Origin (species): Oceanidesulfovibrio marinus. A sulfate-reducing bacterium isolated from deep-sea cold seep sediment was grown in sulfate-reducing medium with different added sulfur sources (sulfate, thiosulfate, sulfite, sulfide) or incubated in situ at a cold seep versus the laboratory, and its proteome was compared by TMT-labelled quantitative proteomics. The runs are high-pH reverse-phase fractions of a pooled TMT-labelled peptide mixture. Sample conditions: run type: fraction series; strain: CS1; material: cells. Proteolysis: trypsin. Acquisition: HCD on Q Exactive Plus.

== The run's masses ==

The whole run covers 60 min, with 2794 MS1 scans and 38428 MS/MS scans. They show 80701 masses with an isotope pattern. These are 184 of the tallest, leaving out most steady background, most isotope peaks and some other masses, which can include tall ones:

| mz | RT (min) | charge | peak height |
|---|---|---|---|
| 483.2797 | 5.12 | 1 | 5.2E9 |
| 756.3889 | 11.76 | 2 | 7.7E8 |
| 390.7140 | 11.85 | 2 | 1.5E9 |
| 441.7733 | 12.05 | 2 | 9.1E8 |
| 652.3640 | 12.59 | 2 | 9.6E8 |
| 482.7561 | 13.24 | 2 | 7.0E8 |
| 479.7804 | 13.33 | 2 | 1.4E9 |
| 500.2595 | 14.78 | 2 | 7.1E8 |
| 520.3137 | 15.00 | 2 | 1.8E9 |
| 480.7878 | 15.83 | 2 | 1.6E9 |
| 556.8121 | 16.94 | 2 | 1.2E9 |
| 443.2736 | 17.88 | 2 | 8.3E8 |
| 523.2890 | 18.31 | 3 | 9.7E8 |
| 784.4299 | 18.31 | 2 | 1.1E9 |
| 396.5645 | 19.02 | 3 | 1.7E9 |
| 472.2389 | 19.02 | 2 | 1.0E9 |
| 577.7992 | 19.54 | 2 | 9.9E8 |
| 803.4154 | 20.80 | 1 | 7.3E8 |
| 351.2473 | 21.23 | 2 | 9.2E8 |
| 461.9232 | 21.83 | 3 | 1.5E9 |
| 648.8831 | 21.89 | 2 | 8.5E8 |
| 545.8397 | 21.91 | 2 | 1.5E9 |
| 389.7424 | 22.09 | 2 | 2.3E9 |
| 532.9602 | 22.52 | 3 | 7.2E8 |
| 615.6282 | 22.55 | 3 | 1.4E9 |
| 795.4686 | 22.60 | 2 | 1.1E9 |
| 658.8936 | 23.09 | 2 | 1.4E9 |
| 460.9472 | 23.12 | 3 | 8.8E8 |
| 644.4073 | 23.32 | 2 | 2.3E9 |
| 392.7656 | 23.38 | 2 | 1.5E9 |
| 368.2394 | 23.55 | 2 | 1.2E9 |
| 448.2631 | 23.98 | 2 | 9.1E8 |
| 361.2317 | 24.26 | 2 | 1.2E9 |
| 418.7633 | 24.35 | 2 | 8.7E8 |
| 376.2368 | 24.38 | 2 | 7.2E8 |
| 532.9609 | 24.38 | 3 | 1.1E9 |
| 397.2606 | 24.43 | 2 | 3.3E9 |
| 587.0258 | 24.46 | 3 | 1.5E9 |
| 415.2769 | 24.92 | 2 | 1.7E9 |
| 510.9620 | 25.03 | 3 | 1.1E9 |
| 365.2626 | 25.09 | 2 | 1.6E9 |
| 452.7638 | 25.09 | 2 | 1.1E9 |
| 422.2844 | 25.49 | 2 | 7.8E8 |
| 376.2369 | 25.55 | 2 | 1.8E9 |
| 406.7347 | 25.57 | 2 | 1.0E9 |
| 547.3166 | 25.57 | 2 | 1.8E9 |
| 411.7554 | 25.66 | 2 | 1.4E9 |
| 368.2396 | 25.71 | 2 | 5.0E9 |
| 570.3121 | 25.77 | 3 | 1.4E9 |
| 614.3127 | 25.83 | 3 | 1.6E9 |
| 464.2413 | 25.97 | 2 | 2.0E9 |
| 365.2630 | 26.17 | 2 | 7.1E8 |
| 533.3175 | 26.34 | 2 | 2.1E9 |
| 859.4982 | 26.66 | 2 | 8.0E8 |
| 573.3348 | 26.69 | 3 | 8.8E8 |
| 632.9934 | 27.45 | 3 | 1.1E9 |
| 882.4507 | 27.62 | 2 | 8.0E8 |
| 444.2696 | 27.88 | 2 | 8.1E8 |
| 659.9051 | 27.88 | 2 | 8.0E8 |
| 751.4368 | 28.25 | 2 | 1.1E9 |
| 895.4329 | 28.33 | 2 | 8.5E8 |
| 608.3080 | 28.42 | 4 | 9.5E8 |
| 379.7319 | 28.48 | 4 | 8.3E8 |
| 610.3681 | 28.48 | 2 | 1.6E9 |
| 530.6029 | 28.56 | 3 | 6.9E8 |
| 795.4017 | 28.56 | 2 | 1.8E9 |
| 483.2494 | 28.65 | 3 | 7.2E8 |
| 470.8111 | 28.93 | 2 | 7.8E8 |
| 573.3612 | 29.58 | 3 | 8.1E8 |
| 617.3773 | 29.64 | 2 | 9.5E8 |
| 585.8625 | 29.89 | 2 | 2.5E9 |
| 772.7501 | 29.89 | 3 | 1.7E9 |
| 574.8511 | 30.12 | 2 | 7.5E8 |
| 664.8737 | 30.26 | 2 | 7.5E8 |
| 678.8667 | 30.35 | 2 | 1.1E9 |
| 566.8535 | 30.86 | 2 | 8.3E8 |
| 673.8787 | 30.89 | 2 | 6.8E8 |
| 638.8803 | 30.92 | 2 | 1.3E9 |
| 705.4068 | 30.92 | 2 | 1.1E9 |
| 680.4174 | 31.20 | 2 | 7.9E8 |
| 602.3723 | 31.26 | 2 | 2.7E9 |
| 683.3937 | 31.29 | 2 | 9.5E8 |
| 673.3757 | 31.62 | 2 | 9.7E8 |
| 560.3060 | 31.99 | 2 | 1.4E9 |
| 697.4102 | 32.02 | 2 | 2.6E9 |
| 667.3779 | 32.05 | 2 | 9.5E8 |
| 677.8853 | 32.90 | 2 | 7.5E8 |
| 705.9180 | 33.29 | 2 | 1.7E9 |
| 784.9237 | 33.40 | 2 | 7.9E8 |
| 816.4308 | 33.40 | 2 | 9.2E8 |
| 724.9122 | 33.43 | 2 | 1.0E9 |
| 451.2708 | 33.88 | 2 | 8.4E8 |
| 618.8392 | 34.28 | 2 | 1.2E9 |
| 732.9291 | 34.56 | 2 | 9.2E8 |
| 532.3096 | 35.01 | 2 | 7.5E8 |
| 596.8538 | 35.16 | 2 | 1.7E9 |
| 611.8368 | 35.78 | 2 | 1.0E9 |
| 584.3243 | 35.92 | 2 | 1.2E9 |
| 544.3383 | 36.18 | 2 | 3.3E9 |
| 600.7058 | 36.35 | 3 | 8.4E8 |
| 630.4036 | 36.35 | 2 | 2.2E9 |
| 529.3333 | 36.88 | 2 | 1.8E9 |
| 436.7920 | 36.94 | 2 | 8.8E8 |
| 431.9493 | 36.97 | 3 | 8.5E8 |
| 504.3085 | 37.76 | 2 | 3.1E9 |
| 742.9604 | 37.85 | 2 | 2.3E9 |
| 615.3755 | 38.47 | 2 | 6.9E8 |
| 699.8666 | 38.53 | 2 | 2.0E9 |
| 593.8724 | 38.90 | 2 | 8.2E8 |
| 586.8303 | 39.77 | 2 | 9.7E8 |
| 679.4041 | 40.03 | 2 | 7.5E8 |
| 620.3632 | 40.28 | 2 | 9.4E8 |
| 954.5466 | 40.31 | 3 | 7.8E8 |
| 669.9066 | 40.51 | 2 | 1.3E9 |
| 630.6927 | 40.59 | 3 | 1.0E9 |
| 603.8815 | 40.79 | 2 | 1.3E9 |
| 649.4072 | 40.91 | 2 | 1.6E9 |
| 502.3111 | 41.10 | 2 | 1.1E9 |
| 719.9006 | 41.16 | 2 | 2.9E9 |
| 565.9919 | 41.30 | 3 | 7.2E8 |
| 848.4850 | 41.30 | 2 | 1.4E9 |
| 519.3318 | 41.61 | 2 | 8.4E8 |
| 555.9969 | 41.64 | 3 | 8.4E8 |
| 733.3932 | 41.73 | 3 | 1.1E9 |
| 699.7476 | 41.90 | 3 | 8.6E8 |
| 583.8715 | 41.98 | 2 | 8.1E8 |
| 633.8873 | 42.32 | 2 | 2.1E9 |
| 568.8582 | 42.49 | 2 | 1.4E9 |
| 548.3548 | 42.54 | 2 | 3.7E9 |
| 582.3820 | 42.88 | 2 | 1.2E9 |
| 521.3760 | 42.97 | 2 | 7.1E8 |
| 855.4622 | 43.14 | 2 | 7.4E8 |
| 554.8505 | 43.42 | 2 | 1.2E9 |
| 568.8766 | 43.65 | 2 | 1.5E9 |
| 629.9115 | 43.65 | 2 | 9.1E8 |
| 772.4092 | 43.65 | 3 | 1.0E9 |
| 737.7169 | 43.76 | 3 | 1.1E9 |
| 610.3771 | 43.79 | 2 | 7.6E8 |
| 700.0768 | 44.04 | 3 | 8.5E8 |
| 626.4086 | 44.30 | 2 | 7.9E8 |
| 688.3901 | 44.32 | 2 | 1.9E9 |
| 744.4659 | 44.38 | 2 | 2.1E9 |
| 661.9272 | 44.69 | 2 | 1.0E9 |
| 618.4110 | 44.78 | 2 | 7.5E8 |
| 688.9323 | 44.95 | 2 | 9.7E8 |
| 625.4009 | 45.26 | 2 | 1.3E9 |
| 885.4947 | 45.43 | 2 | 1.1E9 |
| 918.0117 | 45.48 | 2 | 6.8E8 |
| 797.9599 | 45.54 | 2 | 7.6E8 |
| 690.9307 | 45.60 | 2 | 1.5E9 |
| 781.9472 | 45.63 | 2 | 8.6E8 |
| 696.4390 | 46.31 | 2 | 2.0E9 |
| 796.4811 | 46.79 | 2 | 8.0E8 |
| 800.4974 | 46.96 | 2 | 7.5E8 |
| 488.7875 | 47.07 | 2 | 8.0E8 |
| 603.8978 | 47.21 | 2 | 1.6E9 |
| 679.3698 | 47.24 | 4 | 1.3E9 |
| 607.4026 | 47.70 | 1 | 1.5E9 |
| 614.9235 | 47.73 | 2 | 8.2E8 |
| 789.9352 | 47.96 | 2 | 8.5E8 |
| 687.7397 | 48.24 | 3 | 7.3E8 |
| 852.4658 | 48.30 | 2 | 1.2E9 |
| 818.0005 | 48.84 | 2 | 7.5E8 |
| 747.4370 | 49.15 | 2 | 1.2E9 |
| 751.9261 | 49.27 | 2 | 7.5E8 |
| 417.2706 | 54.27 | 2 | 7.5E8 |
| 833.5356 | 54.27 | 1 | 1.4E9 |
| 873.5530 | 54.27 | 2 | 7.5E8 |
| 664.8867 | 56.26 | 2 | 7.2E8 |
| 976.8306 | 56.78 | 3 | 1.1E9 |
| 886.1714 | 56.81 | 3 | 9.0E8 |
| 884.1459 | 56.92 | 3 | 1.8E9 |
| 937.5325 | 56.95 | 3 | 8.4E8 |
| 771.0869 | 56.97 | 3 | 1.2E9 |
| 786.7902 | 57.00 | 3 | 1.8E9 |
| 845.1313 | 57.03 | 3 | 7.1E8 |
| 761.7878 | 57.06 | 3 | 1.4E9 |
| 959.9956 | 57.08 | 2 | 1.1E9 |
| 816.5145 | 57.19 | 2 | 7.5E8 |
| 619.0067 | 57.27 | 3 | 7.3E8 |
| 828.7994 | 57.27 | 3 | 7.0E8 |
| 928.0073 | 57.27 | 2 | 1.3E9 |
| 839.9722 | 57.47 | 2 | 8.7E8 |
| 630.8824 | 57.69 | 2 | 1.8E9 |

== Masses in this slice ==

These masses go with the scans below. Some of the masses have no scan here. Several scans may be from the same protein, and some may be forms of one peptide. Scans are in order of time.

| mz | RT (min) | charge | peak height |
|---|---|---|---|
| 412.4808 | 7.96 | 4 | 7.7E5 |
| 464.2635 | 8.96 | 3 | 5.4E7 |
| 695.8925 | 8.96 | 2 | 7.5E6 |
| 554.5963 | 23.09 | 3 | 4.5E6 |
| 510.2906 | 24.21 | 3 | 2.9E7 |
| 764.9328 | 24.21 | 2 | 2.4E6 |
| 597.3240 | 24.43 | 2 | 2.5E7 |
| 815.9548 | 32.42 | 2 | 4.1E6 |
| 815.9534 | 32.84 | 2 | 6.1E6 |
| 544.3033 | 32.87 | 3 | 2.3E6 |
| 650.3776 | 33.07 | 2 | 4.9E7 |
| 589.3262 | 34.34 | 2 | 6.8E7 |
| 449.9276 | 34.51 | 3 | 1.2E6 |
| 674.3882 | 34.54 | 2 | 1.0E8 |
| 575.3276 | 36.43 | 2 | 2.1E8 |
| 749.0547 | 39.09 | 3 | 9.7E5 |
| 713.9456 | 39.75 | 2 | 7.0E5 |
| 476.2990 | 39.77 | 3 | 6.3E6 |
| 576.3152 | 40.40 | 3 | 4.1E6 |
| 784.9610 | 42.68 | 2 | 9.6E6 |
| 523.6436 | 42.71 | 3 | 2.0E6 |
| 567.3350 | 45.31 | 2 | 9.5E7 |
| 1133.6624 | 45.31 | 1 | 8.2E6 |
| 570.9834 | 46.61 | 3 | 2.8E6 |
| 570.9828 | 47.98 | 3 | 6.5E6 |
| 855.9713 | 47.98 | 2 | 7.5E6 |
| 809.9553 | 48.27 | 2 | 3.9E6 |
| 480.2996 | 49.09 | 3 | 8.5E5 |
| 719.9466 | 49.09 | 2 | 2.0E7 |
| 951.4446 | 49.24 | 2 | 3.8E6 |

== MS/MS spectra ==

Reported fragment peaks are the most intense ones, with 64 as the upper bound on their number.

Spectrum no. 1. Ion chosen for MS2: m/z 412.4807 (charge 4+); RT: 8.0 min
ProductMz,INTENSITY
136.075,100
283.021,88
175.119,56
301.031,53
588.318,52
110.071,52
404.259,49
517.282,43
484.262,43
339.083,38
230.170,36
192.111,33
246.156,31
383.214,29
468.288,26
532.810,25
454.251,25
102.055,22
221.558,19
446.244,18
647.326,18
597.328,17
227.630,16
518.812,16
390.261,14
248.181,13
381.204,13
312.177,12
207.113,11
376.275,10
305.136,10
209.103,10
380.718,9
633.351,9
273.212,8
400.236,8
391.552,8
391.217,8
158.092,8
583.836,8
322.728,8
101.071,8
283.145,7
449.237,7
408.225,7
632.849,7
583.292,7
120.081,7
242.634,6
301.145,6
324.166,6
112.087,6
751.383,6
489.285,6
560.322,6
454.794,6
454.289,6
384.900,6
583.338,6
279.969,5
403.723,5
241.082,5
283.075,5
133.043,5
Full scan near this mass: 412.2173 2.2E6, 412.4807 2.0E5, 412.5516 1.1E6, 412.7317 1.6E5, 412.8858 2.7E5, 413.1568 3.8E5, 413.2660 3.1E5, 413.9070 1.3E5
Peaks accounted for: {"immonium Q": 101.071, "immonium E": 102.055, "immonium H": 110.071, "immonium R-NH3": 112.087, "immonium Y": 136.075, "y1-NH3": 158.092, "y1": 175.119, "y3 2+": 192.111, "int(AH)": 209.103, "y4 2+": 227.630, "intact tag": 230.170, "y2": 246.156, "y5-H2O 2+": 283.145, "b2 2+": 322.728, "y3": 383.214, "b3 2+": 404.259, "prec-NH3 4+": 408.225, "y4": 454.251, "b4 2+": 468.288, "b5 2+": 532.810, "y5": 583.292, "b6 2+": 597.328, "b7 2+": 632.849, "b7 2+ isotope": 633.351}
Candidate: [TMT6plex]-K[TMT6plex]GYQEEAHAR - confident, 99%
Source protein: asparagine synthase (glutamine-hydrolyzing) (DQK91_14100, A0A6P1ZE60)

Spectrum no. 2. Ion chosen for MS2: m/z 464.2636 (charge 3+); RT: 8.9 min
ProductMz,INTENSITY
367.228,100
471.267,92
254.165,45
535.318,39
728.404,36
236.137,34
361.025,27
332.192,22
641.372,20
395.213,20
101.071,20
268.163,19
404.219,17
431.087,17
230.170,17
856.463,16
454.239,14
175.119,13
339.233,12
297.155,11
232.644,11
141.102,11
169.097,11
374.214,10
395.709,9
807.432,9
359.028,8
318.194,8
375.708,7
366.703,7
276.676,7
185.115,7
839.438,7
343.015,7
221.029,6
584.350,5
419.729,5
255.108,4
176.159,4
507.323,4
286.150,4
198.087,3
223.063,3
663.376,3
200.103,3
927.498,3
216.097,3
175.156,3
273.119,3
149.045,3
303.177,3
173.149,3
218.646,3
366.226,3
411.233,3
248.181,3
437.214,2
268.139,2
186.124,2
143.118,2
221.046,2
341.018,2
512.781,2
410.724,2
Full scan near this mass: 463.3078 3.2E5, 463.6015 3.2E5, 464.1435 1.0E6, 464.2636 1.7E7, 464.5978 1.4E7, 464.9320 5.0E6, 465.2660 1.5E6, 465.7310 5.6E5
Peaks accounted for: {"immonium Q": 101.071, "int(PA-CO)": 141.102, "int(PA)": 169.097, "y1": 175.119, "int(QS-H2O)": 198.087, "int(AQ)": 200.103, "int(QS)": 216.097, "intact tag": 230.170, "b2 2+": 232.644, "y4 2+": 236.137, "int(QSG-H2O)": 255.108, "b3 2+": 268.163, "int(QSG)": 273.119, "y2-NH3": 286.150, "int(PAQ)": 297.155, "y2": 303.177, "b4 2+": 332.192, "a1": 339.233, "b5-H2O 2+": 366.703, "b1": 367.228, "y3": 374.214, "b5 2+": 375.708, "b6-H2O 2+": 395.213, "b6-NH3 2+": 395.709, "b6 2+": 404.219, "y8-H2O 2+": 419.729, "y4-NH3": 454.239, "y4": 471.267, "a3": 507.323, "y10 2+": 512.781, "b3": 535.318, "y5": 584.350, "y6": 641.372, "b4": 663.376, "y7": 728.404, "b6": 807.432, "y8-NH3": 839.438, "y8": 856.463, "y9": 927.498}
Candidate: [TMT6plex]-HPAQSGLPAQR - confident, 99%
Source protein: corrinoid adenosyltransferase (DQK91_18305, A0A6P1ZF57)

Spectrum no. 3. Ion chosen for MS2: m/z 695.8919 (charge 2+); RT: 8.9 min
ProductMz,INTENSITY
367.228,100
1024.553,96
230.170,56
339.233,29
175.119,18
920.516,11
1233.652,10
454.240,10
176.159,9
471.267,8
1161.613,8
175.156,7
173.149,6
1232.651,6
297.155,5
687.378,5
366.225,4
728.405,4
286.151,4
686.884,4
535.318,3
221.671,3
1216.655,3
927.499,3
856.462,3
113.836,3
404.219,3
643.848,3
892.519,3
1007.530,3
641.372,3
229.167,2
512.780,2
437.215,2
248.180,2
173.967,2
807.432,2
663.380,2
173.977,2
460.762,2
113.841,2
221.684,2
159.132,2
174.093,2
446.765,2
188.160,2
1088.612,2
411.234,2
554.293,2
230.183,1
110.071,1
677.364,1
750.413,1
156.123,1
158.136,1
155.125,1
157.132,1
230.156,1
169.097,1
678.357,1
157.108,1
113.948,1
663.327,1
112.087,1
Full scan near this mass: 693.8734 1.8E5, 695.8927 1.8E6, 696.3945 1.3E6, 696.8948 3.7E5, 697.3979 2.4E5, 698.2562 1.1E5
Same neutral mass as scan 2, at another charge and at about the same time. Shared peaks include that scan's b6 2+, y1, y4, y6, y7, y8, y9 and y10 2+.
Peaks accounted for: {"immonium H": 110.071, "immonium R-NH3": 112.087, "y1-H2O": 157.108, "int(PA)": 169.097, "y1": 175.119, "intact tag": 230.170, "y2-NH3": 286.151, "int(PAQ)": 297.155, "a1": 339.233, "b1": 367.228, "b6 2+": 404.219, "y4-NH3": 454.240, "b7 2+": 460.762, "y4": 471.267, "y10 2+": 512.780, "b3": 535.318, "int(PAQSGL)": 554.293, "y6": 641.372, "b4": 663.380, "prec-H2O 2+": 686.884, "prec-NH3 2+": 687.378, "y7": 728.405, "b5": 750.413, "b6": 807.432, "y8": 856.462, "a7": 892.519, "b7": 920.516, "y9": 927.499, "y10-NH3": 1007.530, "y10": 1024.553, "b9": 1088.612, "b10": 1216.655}
Candidate: [TMT6plex]-HPAQSGLPAQR - confident, 99%
Source protein: corrinoid adenosyltransferase (DQK91_18305, A0A6P1ZF57)

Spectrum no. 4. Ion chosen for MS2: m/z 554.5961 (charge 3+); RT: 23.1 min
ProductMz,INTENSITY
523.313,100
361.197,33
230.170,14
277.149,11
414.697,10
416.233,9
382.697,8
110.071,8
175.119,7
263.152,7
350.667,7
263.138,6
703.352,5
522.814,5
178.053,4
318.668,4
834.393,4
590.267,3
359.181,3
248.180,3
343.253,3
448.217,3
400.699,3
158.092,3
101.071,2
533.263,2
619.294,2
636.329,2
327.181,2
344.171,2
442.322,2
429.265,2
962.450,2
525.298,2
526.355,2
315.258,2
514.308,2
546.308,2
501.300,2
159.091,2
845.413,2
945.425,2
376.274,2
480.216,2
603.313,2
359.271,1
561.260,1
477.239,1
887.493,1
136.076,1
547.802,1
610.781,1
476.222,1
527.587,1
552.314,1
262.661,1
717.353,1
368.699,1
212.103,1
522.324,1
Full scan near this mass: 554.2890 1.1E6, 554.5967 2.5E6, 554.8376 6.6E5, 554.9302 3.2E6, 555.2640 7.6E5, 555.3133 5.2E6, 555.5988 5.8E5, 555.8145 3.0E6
Peaks accounted for: {"immonium Q": 101.071, "immonium H": 110.071, "y1-NH3": 158.092, "immonium W": 159.091, "y1": 175.119, "intact tag": 230.170, "b3 2+": 277.149, "y2-NH3": 344.171, "b4 2+": 350.667, "y2": 361.197, "b5 2+": 414.697, "b2": 416.233, "y3": 476.222, "b6 2+": 480.216, "a3": 525.298, "prec-CH4SO 3+": 533.263, "y4": 590.267, "b4-CH4SO": 636.329, "y5": 703.352, "y6": 834.393, "y7-NH3": 945.425, "y7": 962.450}
Candidate: [TMT6plex]-AN[Deamidated]HM[Oxidation]QMLNDWR - confident, 98%
Source protein: Cytochrome C (DQK91_17345, A0A6P1ZCN3)

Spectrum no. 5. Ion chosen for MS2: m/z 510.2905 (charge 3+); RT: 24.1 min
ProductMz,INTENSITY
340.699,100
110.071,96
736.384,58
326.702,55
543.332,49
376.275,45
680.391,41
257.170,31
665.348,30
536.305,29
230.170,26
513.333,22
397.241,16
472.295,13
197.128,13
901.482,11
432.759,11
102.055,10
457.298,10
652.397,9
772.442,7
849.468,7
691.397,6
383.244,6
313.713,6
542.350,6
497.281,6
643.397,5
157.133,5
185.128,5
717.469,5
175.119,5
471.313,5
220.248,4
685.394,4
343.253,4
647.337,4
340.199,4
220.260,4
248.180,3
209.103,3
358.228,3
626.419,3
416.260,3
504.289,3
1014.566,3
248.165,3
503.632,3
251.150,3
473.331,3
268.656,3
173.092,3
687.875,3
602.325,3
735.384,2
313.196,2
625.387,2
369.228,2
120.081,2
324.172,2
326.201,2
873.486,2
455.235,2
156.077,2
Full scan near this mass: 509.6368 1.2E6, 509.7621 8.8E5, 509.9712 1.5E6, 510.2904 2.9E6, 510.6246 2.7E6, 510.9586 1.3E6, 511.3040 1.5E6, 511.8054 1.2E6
Peaks accounted for: {"immonium E": 102.055, "immonium H": 110.071, "int(IA-CO)": 157.133, "int(IA)": 185.128, "int(AH)": 209.103, "intact tag": 230.170, "int(HI)": 251.150, "y2 2+": 268.656, "y3-H2O 2+": 324.172, "b4 2+": 340.699, "b1": 343.253, "y1": 376.275, "b5 2+": 397.241, "b6 2+": 432.759, "b2": 472.295, "b7 2+": 497.281, "prec-H2O 3+": 504.289, "y2": 536.305, "b3": 543.332, "y3-H2O": 647.337, "a4": 652.397, "y3": 665.348, "b4": 680.391, "y4": 736.384, "y5": 849.468}
Candidate: [TMT6plex]-LEAHIAEC[Carbamidomethyl]K[TMT6plex] - confident, 99%
Source protein: Putative zinc-finger domain-containing protein (DQK91_07475, A0A6P1ZKD7)

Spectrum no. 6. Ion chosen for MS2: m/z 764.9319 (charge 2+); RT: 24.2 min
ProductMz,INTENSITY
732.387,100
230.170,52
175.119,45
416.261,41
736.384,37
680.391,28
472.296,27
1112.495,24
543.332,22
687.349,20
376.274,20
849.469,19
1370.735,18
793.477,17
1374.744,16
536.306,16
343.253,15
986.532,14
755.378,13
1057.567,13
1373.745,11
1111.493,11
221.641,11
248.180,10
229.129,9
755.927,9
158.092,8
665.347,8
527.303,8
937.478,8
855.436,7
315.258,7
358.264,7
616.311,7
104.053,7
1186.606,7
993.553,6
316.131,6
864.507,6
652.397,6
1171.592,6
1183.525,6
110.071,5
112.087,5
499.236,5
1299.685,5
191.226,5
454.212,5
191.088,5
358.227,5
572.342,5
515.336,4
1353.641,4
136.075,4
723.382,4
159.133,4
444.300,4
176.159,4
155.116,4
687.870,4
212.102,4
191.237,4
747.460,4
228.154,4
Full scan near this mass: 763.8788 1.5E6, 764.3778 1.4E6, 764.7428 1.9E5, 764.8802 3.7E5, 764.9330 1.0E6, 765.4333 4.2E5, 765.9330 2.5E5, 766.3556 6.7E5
The same neutral mass as scan 5, in a different charge state and at about the same time. Shared peaks include scan 5's b2, b3, b4, y1, y2, y3, y4 and y5.
Peaks accounted for: {"immonium H": 110.071, "intact tag": 230.170, "a1": 315.258, "b1": 343.253, "y1-H2O": 358.264, "y1": 376.274, "a2": 444.300, "b2": 472.296, "a3": 515.336, "y2": 536.306, "b3": 543.332, "a4": 652.397, "y3": 665.347, "b4": 680.391, "y4": 736.384, "prec-H2O 2+": 755.927, "b5": 793.477, "y5": 849.469, "b6": 864.507, "y6": 986.532, "b7": 993.553, "y7": 1057.567, "y8": 1186.606}
Candidate: [TMT6plex]-LEAHIAEC[Carbamidomethyl]K[TMT6plex] - confident, 99%
Source protein: Putative zinc-finger domain-containing protein (DQK91_07475, A0A6P1ZKD7)

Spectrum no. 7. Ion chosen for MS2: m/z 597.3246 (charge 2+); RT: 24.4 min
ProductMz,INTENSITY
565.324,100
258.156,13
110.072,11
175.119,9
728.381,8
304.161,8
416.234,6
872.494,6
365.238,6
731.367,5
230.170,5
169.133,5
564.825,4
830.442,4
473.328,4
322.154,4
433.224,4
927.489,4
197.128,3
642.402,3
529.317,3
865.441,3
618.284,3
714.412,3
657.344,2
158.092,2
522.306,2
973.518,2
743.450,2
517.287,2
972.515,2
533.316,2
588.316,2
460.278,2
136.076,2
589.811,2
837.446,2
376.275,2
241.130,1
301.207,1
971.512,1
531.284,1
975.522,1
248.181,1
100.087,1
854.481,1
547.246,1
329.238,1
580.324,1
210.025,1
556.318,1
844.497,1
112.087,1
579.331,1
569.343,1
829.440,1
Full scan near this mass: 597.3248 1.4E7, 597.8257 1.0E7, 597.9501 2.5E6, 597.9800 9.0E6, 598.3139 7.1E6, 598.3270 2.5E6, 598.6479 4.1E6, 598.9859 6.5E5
Peaks accounted for: {"immonium R-NH3": 112.087, "y1-NH3": 158.092, "y1": 175.119, "intact tag": 230.170, "y2-CH4SO": 258.156, "b1": 301.207, "y2": 322.154, "b2": 416.234, "b3": 529.317, "prec-CH4SO 2+": 565.324, "prec-H2O 2+": 588.316, "b4": 642.402, "y6-CH4SO": 714.412, "b5": 743.450, "y7-CH4SO": 829.440, "a6": 844.497, "b6-H2O": 854.481, "b6": 872.494}
Candidate: [TMT6plex]-ADLITEM[Oxidation]R - confident, 99%
Source protein: corrinoid adenosyltransferase (DQK91_18305, A0A6P1ZF57)
Apparently also in the isolation window: [TMT6plex]-YYTAHPVLAAGDER, 3+, precursor 597.98. Ions: y2 304.161, y5 547.246, y6 618.284, b3 657.344, b4 728.381, y7 731.367, y8 830.442, b5 865.441, y9 927.489

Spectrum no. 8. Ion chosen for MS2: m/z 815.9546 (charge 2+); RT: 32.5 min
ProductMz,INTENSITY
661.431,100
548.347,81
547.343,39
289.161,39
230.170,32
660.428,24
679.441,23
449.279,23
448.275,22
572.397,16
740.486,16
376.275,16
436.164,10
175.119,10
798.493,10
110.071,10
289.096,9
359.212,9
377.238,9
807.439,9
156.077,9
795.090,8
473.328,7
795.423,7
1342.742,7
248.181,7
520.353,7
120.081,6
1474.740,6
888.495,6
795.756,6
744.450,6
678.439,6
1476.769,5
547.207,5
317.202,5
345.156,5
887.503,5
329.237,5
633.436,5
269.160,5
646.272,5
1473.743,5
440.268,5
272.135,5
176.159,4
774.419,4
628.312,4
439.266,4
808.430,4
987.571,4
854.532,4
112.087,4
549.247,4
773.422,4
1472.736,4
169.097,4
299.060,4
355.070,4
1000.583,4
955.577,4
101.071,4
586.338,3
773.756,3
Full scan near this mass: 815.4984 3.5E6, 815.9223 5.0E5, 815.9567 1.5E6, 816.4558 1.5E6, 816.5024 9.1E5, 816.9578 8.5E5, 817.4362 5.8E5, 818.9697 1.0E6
Peaks accounted for: {"immonium Q": 101.071, "immonium R-NH3": 112.087, "y1": 175.119, "intact tag": 230.170, "y2-NH3": 272.135, "y2": 289.161, "b1": 359.212, "b3": 586.338, "b5": 774.419, "prec-NH3 2+": 807.439, "b6": 887.503, "b7": 1000.583, "b10": 1342.742}
Candidate: [TMT6plex]-EINSTIIQVN[Deamidated]NR - leaning, 75%; else something unlisted - doubtful, 25%
Source protein: indole-3-glycerol-phosphate synthase (E8L03_13425, A0ABX6NGZ5), if the peptide is right

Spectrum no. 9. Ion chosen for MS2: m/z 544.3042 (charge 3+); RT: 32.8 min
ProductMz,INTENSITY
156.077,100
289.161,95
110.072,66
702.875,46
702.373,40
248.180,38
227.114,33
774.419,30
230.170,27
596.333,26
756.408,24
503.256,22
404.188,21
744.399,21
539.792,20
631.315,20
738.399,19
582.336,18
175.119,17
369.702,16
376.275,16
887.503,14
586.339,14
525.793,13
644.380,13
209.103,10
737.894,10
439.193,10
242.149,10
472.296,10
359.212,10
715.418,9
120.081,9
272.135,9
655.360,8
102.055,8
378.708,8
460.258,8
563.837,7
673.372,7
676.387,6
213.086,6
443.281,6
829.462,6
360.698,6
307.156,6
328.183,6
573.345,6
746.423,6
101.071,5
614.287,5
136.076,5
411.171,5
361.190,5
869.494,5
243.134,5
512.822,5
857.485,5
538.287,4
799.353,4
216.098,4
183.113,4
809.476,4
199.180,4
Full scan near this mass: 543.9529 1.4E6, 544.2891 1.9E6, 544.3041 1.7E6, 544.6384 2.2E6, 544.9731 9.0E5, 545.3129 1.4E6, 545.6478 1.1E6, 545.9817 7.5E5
Peaks accounted for: {"immonium Q": 101.071, "immonium E": 102.055, "y1": 175.119, "intact tag": 230.170, "y2-NH3": 272.135, "y2": 289.161, "b1": 359.212, "y3": 404.188, "b2": 472.296, "y4": 503.256, "b3": 586.339, "y5-NH3": 614.287, "y5": 631.315, "b4-H2O": 655.360, "b4": 673.372, "y6": 744.399, "a5": 746.423, "b5-H2O": 756.408, "b5": 774.419, "y7": 857.485, "b6-H2O": 869.494, "b6": 887.503}
Candidate: [TMT6plex]-EINSTIIQVN[Deamidated]NR - confident, 99%
Source protein: indole-3-glycerol-phosphate synthase (E8L03_13425, A0ABX6NGZ5)

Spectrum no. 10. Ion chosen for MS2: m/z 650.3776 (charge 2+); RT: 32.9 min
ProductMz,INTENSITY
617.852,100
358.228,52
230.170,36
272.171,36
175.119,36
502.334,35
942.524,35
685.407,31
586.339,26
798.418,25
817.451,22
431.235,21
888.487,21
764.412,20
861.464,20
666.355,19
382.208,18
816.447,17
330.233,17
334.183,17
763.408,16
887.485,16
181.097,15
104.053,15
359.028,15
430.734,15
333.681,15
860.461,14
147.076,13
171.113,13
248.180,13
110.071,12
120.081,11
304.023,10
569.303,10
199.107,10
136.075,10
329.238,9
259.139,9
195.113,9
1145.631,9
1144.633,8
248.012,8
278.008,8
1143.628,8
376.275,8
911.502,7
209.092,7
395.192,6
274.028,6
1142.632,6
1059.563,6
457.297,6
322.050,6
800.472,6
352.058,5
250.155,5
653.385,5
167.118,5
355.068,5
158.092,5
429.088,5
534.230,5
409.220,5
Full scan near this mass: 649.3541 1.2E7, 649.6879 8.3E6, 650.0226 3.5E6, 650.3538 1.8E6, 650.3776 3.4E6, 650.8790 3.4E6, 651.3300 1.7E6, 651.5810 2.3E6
Peaks accounted for: {"y1-NH3": 158.092, "y1": 175.119, "intact tag": 230.170, "y2-NH3": 259.139, "a1": 330.233, "b1": 358.228, "y4": 502.334, "b5": 798.418, "b6": 911.502, "y8": 942.524}
Candidate: [TMT6plex]-QPEVDLLTR - confident, 98%
Source protein: indole-3-glycerol-phosphate synthase (E8L03_13425, A0ABX6NGZ5)

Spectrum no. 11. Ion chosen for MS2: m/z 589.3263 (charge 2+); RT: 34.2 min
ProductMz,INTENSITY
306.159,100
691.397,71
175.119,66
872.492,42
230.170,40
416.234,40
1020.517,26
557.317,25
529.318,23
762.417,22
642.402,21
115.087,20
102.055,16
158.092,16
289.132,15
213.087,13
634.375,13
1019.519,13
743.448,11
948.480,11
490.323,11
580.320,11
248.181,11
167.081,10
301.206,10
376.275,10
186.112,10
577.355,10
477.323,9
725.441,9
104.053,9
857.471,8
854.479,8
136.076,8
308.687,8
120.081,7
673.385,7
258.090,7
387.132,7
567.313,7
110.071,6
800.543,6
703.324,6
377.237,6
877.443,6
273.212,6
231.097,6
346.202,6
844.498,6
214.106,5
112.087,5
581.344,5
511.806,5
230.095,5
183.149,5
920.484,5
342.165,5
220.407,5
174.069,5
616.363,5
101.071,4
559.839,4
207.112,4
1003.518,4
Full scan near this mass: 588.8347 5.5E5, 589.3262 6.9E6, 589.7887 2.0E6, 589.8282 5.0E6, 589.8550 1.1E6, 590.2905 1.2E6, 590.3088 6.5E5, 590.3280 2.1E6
Relative to scan 7, this peptide measures about 16.00 Da lighter. Shared peaks include scan 7's b1, b2, b3, b4, b5, b6 and y1. Moved by the same mass: scan 7's y2 to 306.159.
Peaks accounted for: {"immonium E": 102.055, "immonium M": 104.053, "immonium R-NH3": 112.087, "y1-NH3": 158.092, "y1": 175.119, "int(TE-H2O)": 213.087, "intact tag": 230.170, "int(TE)": 231.097, "a1": 273.212, "y2-NH3": 289.132, "b1": 301.206, "y2": 306.159, "b2": 416.234, "b3": 529.318, "prec-H2O 2+": 580.320, "b4": 642.402, "b5-H2O": 725.441, "b5": 743.448, "y6": 762.417, "a6": 844.498, "b6-H2O": 854.479, "b6": 872.492, "y7": 877.443}
Candidate: [TMT6plex]-ADLITEMR - confident, 99%
Source protein: corrinoid adenosyltransferase (DQK91_18305, A0A6P1ZF57)

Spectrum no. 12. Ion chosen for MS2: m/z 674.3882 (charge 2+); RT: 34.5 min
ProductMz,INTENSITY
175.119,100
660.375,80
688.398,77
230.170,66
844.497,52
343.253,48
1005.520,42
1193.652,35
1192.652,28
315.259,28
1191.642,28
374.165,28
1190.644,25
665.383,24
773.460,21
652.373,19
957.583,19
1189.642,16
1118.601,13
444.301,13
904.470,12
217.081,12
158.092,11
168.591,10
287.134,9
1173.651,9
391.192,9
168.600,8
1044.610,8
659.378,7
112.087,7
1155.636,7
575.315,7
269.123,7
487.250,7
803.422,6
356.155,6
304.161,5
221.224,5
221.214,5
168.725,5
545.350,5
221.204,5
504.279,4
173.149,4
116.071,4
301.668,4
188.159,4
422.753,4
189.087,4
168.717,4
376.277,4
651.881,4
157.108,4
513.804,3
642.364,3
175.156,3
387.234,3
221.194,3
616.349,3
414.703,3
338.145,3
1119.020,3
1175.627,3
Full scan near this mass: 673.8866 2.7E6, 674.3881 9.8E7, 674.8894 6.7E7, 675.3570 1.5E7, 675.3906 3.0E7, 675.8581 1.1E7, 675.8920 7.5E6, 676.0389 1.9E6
Peaks accounted for: {"immonium R-NH3": 112.087, "y1-H2O": 157.108, "y1-NH3": 158.092, "y1": 175.119, "int(TD-CO)": 189.087, "int(TD)": 217.081, "intact tag": 230.170, "y2-NH3": 287.134, "y2": 304.161, "a1": 315.259, "b1": 343.253, "y3-NH3": 374.165, "y3": 391.192, "b2": 444.301, "y4-NH3": 487.250, "y4": 504.279, "b3": 545.350, "y5": 575.315, "b4-H2O": 642.364, "b4": 660.375, "prec-H2O 2+": 665.383, "y6": 688.398, "b5": 773.460, "y7": 803.422, "b6": 844.497, "y8": 904.470, "b7": 957.583, "y9": 1005.520, "b8": 1044.610, "b9-H2O": 1155.636, "b9": 1173.651}
Candidate: [TMT6plex]-LTTDLAISER - confident, 99%
Source protein: indole-3-glycerol-phosphate synthase (E8L03_13425, A0ABX6NGZ5)

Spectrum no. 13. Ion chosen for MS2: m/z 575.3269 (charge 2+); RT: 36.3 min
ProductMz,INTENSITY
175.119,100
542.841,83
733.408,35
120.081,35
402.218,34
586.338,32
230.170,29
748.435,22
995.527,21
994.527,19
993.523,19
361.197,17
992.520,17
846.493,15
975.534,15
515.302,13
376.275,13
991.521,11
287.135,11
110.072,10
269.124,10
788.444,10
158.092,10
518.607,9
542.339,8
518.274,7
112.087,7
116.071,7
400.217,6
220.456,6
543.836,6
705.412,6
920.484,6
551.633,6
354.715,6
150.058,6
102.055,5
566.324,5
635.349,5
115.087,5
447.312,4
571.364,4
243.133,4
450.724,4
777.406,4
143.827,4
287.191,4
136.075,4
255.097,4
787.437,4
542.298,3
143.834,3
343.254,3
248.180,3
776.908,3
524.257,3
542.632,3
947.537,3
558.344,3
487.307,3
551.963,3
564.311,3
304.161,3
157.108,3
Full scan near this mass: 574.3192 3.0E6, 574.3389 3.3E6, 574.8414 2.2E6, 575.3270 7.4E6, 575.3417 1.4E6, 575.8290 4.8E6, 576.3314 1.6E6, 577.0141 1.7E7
Peaks accounted for: {"immonium E": 102.055, "immonium R-NH3": 112.087, "immonium F": 120.081, "y1-H2O": 157.108, "y1-NH3": 158.092, "y1": 175.119, "intact tag": 230.170, "int(LE)": 243.133, "y2-NH3": 287.135, "b1": 287.191, "y2": 304.161, "y3-NH3": 400.217, "b2": 402.218, "a3": 487.307, "b3": 515.302, "a4": 558.344, "y4": 564.311, "prec-H2O 2+": 566.324, "b4": 586.338, "y5": 635.349, "a5": 705.412, "b5": 733.408, "y6": 748.435, "b6": 846.493, "a7": 947.537, "b7": 975.534}
Candidate: [TMT6plex]-GDIAFLER - confident, 99%
Source protein: indole-3-glycerol-phosphate synthase (E8L03_13425, A0ABX6NGZ5)

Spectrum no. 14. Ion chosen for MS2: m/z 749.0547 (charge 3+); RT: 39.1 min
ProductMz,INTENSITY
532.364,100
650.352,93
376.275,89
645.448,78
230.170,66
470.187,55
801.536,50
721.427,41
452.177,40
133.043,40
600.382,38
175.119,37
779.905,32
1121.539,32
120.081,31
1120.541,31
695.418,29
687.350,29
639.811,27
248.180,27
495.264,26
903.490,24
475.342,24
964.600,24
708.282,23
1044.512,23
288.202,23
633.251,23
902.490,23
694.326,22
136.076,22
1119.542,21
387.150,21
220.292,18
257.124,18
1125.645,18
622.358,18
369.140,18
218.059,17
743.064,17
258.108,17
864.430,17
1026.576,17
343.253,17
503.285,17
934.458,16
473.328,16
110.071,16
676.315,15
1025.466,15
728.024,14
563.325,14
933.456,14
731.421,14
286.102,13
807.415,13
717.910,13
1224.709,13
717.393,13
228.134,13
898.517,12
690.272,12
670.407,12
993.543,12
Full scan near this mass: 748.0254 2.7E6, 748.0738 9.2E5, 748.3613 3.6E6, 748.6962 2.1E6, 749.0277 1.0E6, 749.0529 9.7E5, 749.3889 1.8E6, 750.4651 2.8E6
Peaks accounted for: no assignments
Candidate: no reliable match
Seems to contain ions of: [TMT6plex]-M[Oxidation]ETSLGC[Carbamidomethyl]VGC[Carbamidomethyl]GNMGAAILR, 3+, precursor 748.03. Ions: y1 175.119, y2 288.202, y6 600.382, b4 694.326, y7 731.421, b5 807.415, b6 864.430, y9 902.490, y11 1119.542

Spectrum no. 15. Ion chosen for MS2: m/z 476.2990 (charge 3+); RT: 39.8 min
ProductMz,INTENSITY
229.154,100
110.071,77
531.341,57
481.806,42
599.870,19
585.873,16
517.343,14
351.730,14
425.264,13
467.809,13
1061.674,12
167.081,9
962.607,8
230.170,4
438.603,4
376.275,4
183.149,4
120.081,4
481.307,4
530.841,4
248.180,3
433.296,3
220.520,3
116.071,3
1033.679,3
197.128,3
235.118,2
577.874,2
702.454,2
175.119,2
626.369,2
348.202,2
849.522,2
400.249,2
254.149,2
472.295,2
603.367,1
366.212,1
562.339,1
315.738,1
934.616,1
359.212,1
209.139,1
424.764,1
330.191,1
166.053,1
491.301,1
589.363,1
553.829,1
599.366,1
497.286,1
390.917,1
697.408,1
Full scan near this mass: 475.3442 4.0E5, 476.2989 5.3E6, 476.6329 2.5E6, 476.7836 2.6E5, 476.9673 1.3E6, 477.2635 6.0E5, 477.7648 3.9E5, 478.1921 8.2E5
Peaks accounted for: {"immonium H": 110.071, "immonium F": 120.081, "y2": 229.154, "intact tag": 230.170, "int(HP)": 235.118, "y3-H2O": 348.202, "b2 2+": 351.730, "y3": 366.212, "b3 2+": 425.264, "b4 2+": 481.806, "int(FLVH)": 497.286, "b5 2+": 531.341, "b6 2+": 599.870, "b2": 702.454, "b3": 849.522, "a4": 934.616, "b4": 962.607, "a5": 1033.679, "b5": 1061.674}
Candidate: [TMT6plex]-K[TMT6plex]DFLVHPL - fairly confident, 95%
Source protein: indole-3-glycerol-phosphate synthase (E8L03_13425, A0ABX6NGZ5)

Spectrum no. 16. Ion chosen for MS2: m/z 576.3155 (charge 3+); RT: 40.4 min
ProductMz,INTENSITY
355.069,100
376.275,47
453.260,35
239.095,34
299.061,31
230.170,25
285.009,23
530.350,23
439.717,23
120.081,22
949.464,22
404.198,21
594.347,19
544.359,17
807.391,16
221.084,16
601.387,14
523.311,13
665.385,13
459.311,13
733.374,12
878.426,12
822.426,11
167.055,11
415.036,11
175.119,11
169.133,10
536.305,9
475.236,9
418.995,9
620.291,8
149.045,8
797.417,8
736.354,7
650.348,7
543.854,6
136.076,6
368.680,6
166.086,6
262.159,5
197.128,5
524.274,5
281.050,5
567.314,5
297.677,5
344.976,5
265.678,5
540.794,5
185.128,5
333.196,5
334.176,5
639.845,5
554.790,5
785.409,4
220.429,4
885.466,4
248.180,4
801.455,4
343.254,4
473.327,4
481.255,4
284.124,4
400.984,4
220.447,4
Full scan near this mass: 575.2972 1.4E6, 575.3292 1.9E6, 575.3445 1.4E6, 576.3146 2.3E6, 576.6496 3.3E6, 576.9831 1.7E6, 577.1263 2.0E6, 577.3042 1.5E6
Peaks accounted for: {"immonium F": 120.081, "intact tag": 230.170, "y2 2+": 262.159, "y3-CH4SO 2+": 265.678, "int(PDA)": 284.124, "y3 2+": 297.677, "y4 2+": 333.196, "y1": 376.275, "y2-CH4SO": 459.311, "y2": 523.311, "b2": 524.274, "y3-CH4SO": 530.350, "y3": 594.347, "y4-CH4SO": 601.387, "y4": 665.385, "b4": 736.354, "b5": 807.391, "b6": 878.426, "b7-CH4SO": 885.466, "b7": 949.464}
Candidate: [TMT6plex]-M[Oxidation]FPDAAALAAM[Oxidation]K[TMT6plex] - confident, 99%
Source protein: indole-3-glycerol-phosphate synthase (E8L03_13425, A0ABX6NGZ5)

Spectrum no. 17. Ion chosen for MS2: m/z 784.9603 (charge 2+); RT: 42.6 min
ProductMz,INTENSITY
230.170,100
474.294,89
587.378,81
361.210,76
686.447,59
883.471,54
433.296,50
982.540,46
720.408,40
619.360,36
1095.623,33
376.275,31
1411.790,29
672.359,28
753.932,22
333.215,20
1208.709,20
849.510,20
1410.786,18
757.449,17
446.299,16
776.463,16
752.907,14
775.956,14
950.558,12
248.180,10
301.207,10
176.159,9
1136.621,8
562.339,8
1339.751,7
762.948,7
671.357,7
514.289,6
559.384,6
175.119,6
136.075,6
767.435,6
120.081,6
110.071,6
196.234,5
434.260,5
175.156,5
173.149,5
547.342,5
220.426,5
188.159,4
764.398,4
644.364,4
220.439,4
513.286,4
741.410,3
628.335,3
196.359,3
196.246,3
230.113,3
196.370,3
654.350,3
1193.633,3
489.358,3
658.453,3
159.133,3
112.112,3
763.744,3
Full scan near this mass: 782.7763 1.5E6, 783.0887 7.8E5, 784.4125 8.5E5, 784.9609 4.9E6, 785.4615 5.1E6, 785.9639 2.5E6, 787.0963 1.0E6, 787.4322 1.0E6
Peaks accounted for: {"immonium Y": 136.075, "intact tag": 230.170, "a1": 333.215, "b1": 361.210, "y1": 376.275, "y2": 433.296, "a2": 446.299, "b2": 474.294, "a3": 559.384, "y3": 562.339, "b3": 587.378, "y4": 619.360, "a4": 658.453, "b4": 686.447, "y5": 720.408, "prec-H2O 2+": 775.956, "prec-H2O 2+ isotope": 776.463, "b5": 849.510, "y6": 883.471, "b6": 950.558, "y7": 982.540, "y8": 1095.623, "b8": 1136.621, "b9": 1193.633, "y9": 1208.709}
Candidate: [TMT6plex]-MIIVYTGEGK[TMT6plex] - confident, 99%
Source protein: corrinoid adenosyltransferase (DQK91_18305, A0A6P1ZF57)

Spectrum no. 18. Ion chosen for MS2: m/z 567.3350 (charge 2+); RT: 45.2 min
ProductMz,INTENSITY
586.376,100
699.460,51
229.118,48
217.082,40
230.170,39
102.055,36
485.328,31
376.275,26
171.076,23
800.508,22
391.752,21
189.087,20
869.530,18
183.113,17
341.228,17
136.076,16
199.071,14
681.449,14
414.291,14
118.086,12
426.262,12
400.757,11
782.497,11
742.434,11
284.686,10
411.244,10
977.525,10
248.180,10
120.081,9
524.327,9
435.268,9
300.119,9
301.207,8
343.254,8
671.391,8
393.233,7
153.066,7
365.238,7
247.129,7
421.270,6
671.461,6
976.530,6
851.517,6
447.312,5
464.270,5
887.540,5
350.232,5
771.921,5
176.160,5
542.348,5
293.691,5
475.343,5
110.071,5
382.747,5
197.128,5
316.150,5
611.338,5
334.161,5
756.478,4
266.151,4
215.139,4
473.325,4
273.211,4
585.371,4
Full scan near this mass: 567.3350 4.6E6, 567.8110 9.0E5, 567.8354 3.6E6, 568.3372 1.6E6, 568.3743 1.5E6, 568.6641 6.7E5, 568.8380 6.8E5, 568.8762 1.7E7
Peaks accounted for: {"immonium E": 102.055, "y1": 118.086, "int(TS-H2O)": 171.076, "int(TS)": 189.087, "int(TL-H2O)": 197.128, "int(SE-H2O)": 199.071, "int(TL)": 215.139, "int(SE)": 217.082, "y2-H2O": 229.118, "intact tag": 230.170, "y2": 247.129, "a1": 273.211, "b1": 301.207, "y3-H2O": 316.150, "y3": 334.161, "b2": 414.291, "b3": 485.328, "b4": 586.376, "a5": 671.461, "b5-H2O": 681.449, "b5": 699.460, "b6-H2O": 782.497, "b6": 800.508, "b7-H2O": 869.530, "b7": 887.540}
Candidate: [TMT6plex]-ALATLTSEV - confident, 99%
Source protein: indole-3-glycerol-phosphate synthase (E8L03_13425, A0ABX6NGZ5)

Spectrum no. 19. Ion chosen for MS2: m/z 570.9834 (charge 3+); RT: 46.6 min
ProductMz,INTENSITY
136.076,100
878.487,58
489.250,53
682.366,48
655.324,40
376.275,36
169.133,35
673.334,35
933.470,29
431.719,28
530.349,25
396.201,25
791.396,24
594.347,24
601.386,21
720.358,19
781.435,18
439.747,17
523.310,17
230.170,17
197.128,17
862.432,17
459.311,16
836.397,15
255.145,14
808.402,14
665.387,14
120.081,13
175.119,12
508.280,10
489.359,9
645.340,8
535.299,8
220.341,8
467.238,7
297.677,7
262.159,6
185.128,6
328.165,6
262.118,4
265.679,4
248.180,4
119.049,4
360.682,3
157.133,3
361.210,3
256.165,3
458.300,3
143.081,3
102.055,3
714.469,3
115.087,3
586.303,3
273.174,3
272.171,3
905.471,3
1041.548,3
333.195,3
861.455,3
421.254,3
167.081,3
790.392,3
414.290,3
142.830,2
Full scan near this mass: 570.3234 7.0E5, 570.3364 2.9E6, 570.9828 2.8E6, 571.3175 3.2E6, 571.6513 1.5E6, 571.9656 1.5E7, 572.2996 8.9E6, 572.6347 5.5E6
Relative to scan 16, the neutral mass is about 16.00 Da lighter. Recurring here: that scan's y1, y2, y2 2+, y3, y3 2+, y4 and y4 2+. Shifted by that mass: that scan's b2 to 508.280, b4 to 720.358, b5 to 791.396, b6 to 862.432, b7 to 933.470.
Peaks accounted for: {"immonium F": 120.081, "intact tag": 230.170, "int(AAL)": 256.165, "y2 2+": 262.159, "y3-CH4SO 2+": 265.679, "y3 2+": 297.677, "y4 2+": 333.195, "b1": 361.210, "y1": 376.275, "y2-CH4SO": 459.311, "b2": 508.280, "y2": 523.310, "y3-CH4SO": 530.349, "y3": 594.347, "y4-CH4SO": 601.386, "y4": 665.387, "y5-CH4SO": 714.469, "b4": 720.358, "b5": 791.396, "b6": 862.432, "a7": 905.471, "b7": 933.470}
Candidate: [TMT6plex]-MFPDAAALAAM[Oxidation]K[TMT6plex] - confident, 99%
Source protein: indole-3-glycerol-phosphate synthase (E8L03_13425, A0ABX6NGZ5)
Apparently also in the isolation window: [TMT6plex]-SGDPSYPVFNFVR, 3+, precursor 571.97. Ions: y1 175.119, y3 421.254, b3 489.250, y4 535.299, b4 586.303, b5 673.334, y5 682.366, y6 781.435, b6 836.397, y7 878.487, y8 1041.548

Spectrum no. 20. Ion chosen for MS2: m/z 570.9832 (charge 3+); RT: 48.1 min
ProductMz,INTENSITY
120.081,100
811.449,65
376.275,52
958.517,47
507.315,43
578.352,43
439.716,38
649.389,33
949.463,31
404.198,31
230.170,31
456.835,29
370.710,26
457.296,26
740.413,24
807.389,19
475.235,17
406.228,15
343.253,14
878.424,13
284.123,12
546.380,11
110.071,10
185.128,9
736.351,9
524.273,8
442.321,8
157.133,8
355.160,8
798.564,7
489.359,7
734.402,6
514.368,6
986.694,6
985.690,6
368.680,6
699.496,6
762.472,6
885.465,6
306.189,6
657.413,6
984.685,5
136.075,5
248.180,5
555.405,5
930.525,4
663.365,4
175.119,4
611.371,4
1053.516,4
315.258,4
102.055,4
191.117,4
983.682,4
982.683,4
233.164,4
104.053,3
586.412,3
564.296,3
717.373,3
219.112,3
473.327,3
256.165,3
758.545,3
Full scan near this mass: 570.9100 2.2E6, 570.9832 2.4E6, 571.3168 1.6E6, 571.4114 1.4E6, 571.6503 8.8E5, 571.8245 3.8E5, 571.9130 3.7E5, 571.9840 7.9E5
Compared with scan 16, the neutral mass is about 16.00 Da lighter. Shared peaks include that scan's b2, b4, b5, b6, b7 and y1. Moved by the same mass: that scan's y2 to 507.315, y3 to 578.352, y4 to 649.389.
Peaks accounted for: {"immonium M": 104.053, "immonium F": 120.081, "intact tag": 230.170, "int(AAL)": 256.165, "int(PDA)": 284.123, "int(PDAA)": 355.160, "y1": 376.275, "y2": 507.315, "b2": 524.273, "y3": 578.352, "y4": 649.389, "b4": 736.351, "y5": 762.472, "b5": 807.389, "b6": 878.424, "b7-CH4SO": 885.465, "b7": 949.463}
Candidate: [TMT6plex]-M[Oxidation]FPDAAALAAMK[TMT6plex] - confident, 99%
Source protein: indole-3-glycerol-phosphate synthase (E8L03_13425, A0ABX6NGZ5)

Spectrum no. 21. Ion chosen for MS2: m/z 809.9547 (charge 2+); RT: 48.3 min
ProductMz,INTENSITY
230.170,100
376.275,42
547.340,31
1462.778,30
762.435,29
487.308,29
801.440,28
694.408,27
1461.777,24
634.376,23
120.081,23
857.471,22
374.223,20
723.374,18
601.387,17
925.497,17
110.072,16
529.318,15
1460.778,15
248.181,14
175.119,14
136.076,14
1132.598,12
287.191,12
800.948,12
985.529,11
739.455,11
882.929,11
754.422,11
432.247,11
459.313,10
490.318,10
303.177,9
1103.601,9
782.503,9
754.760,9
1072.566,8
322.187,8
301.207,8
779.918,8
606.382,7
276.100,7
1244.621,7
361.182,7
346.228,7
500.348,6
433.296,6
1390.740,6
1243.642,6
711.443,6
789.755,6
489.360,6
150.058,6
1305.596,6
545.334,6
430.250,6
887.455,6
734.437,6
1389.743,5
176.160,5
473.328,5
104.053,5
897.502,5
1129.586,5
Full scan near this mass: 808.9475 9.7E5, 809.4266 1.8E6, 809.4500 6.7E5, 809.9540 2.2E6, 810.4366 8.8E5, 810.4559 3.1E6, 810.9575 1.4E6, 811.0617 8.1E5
Peaks accounted for: {"immonium F": 120.081, "immonium Y": 136.076, "intact tag": 230.170, "b1": 287.191, "a2": 346.228, "b2": 374.223, "y1": 376.275, "a3": 459.313, "b3": 487.308, "y2": 490.318, "y3": 547.340, "a4": 606.382, "b4": 634.376, "y4": 694.408, "a5": 734.437, "b5": 762.435, "prec-H2O 2+": 800.948, "prec-NH3 2+": 801.440, "y5": 857.471, "a6": 897.502, "b6": 925.497, "y6": 985.529, "b7": 1072.566, "b8": 1129.586, "y7": 1132.598}
Candidate: [TMT6plex]-GSLFQYFGNK[TMT6plex] - confident, 99%
Source protein: TetR/AcrR family transcriptional regulator (DQK91_04330, A0A6P1ZLA8)

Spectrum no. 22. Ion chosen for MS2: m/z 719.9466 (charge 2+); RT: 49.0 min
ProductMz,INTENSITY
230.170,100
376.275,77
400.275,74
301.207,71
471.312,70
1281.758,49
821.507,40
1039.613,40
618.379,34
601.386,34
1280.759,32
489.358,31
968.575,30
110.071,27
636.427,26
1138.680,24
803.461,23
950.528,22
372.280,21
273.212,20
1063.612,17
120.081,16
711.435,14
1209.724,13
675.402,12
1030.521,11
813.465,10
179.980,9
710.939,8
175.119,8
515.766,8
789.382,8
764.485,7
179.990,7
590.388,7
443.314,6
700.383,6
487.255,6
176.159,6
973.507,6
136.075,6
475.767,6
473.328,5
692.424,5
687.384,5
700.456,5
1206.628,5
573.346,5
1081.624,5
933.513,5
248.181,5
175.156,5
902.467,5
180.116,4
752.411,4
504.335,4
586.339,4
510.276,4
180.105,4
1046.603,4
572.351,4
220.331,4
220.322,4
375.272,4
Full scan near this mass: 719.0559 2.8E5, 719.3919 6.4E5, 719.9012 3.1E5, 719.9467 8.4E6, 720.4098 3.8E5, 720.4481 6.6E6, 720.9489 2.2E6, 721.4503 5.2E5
Peaks accounted for: {"immonium F": 120.081, "intact tag": 230.170, "a1": 273.212, "b1": 301.207, "a2": 372.280, "y1": 376.275, "b2": 400.275, "a3": 443.314, "b3": 471.312, "y2": 489.358, "a4": 590.388, "b4": 618.379, "y3": 636.427, "b5": 675.402, "prec-H2O 2+": 710.939, "prec-NH3 2+": 711.435, "y4": 764.485, "b6": 803.461, "y5": 821.507, "b7": 950.528, "y6": 968.575, "y7": 1039.613, "b8": 1063.612, "y8": 1138.680}
Candidate: [TMT6plex]-AVAFGQFLK[TMT6plex] - confident, 99%
Source protein: corrinoid adenosyltransferase (DQK91_18305, A0A6P1ZF57)

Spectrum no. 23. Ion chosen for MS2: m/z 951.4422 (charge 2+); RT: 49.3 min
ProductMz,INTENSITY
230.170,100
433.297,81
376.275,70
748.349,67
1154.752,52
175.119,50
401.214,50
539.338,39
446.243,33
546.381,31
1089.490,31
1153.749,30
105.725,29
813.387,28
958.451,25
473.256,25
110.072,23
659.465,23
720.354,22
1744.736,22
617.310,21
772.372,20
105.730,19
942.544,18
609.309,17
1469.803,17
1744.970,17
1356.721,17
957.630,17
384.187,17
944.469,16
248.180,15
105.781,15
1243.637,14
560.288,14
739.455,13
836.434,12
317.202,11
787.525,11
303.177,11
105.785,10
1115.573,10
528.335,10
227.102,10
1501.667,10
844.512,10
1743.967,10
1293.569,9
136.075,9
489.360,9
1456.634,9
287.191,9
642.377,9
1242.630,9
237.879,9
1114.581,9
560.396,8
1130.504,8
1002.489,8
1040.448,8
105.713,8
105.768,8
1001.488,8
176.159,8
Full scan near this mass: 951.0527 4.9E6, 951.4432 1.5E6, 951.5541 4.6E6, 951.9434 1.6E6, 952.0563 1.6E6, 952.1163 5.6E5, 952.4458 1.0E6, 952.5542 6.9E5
Peaks accounted for: {"immonium Y": 136.075, "y1": 175.119, "intact tag": 230.170, "b1": 317.202, "y3-NH3": 384.187, "y3": 401.214, "b2": 446.243, "b3": 609.309, "b4": 772.372, "y6": 813.387, "b5": 958.451, "b6": 1089.490, "y8": 1130.504, "y9": 1293.569, "y10": 1456.634, "b9": 1501.667}
Candidate: [TMT6plex]-SEYYWMPWEPER - confident, 99%
Source protein: asparagine synthase (glutamine-hydrolyzing) (DQK91_14100, A0A6P1ZE60)
Apparently also in the isolation window: [TMT6plex]-GGESGMPVGLQLIGK[TMT6plex], 2+, precursor 951.05. Ions: y1 376.275, y2 433.297, b3 473.256, y3 546.381, b4 560.288, b5 617.310, y4 659.465, b6 748.349, y5 787.525, b8 944.469, y7 957.630, b9 1001.488, b10 1114.581, y9 1153.749, b11 1242.630

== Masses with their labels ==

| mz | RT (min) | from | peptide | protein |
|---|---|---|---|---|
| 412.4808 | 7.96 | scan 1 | [TMT6plex]-K[TMT6plex]GYQEEAHAR | asparagine synthase (glutamine-hydrolyzing) (A0A6P1ZE60) |
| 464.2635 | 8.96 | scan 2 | [TMT6plex]-HPAQSGLPAQR | corrinoid adenosyltransferase (A0A6P1ZF57) |
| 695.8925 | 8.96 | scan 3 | [TMT6plex]-HPAQSGLPAQR | corrinoid adenosyltransferase (A0A6P1ZF57) |
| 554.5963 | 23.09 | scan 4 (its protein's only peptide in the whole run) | [TMT6plex]-AN[Deamidated]HM[Oxidation]QMLNDWR | Cytochrome C (A0A6P1ZCN3) (rests on one peptide) |
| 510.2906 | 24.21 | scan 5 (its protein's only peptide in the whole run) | [TMT6plex]-LEAHIAEC[Carbamidomethyl]K[TMT6plex] | Putative zinc-finger domain-containing protein (A0A6P1ZKD7) (rests on one peptide) |
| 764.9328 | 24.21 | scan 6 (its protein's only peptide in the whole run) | [TMT6plex]-LEAHIAEC[Carbamidomethyl]K[TMT6plex] | Putative zinc-finger domain-containing protein (A0A6P1ZKD7) (rests on one peptide) |
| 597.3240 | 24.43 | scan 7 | [TMT6plex]-ADLITEM[Oxidation]R | corrinoid adenosyltransferase (A0A6P1ZF57) |
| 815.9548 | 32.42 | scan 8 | [TMT6plex]-EINSTIIQVN[Deamidated]NR (uncertain) | indole-3-glycerol-phosphate synthase (A0ABX6NGZ5), if the peptide is right |
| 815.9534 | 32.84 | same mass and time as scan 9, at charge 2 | [TMT6plex]-EINSTIIQVN[Deamidated]NR | indole-3-glycerol-phosphate synthase (A0ABX6NGZ5) |
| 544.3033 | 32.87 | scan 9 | [TMT6plex]-EINSTIIQVN[Deamidated]NR | indole-3-glycerol-phosphate synthase (A0ABX6NGZ5) |
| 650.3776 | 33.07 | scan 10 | [TMT6plex]-QPEVDLLTR | indole-3-glycerol-phosphate synthase (A0ABX6NGZ5) |
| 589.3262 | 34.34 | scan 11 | [TMT6plex]-ADLITEMR | corrinoid adenosyltransferase (A0A6P1ZF57) |
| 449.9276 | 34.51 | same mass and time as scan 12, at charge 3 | [TMT6plex]-LTTDLAISER | indole-3-glycerol-phosphate synthase (A0ABX6NGZ5) |
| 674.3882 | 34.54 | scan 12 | [TMT6plex]-LTTDLAISER | indole-3-glycerol-phosphate synthase (A0ABX6NGZ5) |
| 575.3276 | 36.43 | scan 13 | [TMT6plex]-GDIAFLER | indole-3-glycerol-phosphate synthase (A0ABX6NGZ5) |
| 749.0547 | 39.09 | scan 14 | unknown | - |
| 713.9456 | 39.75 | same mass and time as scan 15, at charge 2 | [TMT6plex]-K[TMT6plex]DFLVHPL | indole-3-glycerol-phosphate synthase (A0ABX6NGZ5) |
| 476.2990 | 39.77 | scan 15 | [TMT6plex]-K[TMT6plex]DFLVHPL | indole-3-glycerol-phosphate synthase (A0ABX6NGZ5) |
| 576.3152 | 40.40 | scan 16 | [TMT6plex]-M[Oxidation]FPDAAALAAM[Oxidation]K[TMT6plex] | indole-3-glycerol-phosphate synthase (A0ABX6NGZ5) |
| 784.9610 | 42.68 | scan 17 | [TMT6plex]-MIIVYTGEGK[TMT6plex] | corrinoid adenosyltransferase (A0A6P1ZF57) |
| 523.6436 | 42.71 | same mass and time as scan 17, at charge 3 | [TMT6plex]-MIIVYTGEGK[TMT6plex] | corrinoid adenosyltransferase (A0A6P1ZF57) |
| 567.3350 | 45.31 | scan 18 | [TMT6plex]-ALATLTSEV | indole-3-glycerol-phosphate synthase (A0ABX6NGZ5) |
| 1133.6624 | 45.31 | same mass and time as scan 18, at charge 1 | [TMT6plex]-ALATLTSEV | indole-3-glycerol-phosphate synthase (A0ABX6NGZ5) |
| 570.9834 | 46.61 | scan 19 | [TMT6plex]-MFPDAAALAAM[Oxidation]K[TMT6plex] | indole-3-glycerol-phosphate synthase (A0ABX6NGZ5) |
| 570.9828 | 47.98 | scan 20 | [TMT6plex]-M[Oxidation]FPDAAALAAMK[TMT6plex] | indole-3-glycerol-phosphate synthase (A0ABX6NGZ5) |
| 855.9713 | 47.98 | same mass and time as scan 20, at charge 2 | [TMT6plex]-M[Oxidation]FPDAAALAAMK[TMT6plex] | indole-3-glycerol-phosphate synthase (A0ABX6NGZ5) |
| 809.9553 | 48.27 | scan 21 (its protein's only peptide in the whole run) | [TMT6plex]-GSLFQYFGNK[TMT6plex] | TetR/AcrR family transcriptional regulator (A0A6P1ZLA8) (rests on one peptide) |
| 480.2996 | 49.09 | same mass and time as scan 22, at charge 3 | [TMT6plex]-AVAFGQFLK[TMT6plex] | corrinoid adenosyltransferase (A0A6P1ZF57) |
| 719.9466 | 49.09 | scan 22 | [TMT6plex]-AVAFGQFLK[TMT6plex] | corrinoid adenosyltransferase (A0A6P1ZF57) |
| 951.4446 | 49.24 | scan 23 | [TMT6plex]-SEYYWMPWEPER | asparagine synthase (glutamine-hydrolyzing) (A0A6P1ZE60) |

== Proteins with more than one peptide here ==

- Scans 1 and 23: 2 peptides of asparagine synthase (glutamine-hydrolyzing) (DQK91_14100, A0A6P1ZE60). These scans cover residues 215-226 and 397-406 of its 595 residues.
- Scans 2, 3, 7, 11, 17 and 22: 4 peptides of corrinoid adenosyltransferase (DQK91_18305, A0A6P1ZF57). These scans cover residues 1-10, 29-37, 163-170 and 174-184 of its 188 residues.
- Scans 9, 10, 12, 13, 15, 16, 18, 19 and 20: 7 peptides of indole-3-glycerol-phosphate synthase (E8L03_13425, A0ABX6NGZ5). These scans cover residues 10-18, 93-100, 111-118, 137-148, 173-184, 189-198 and 247-255 of its 255 residues. Scan 8 may belong here too.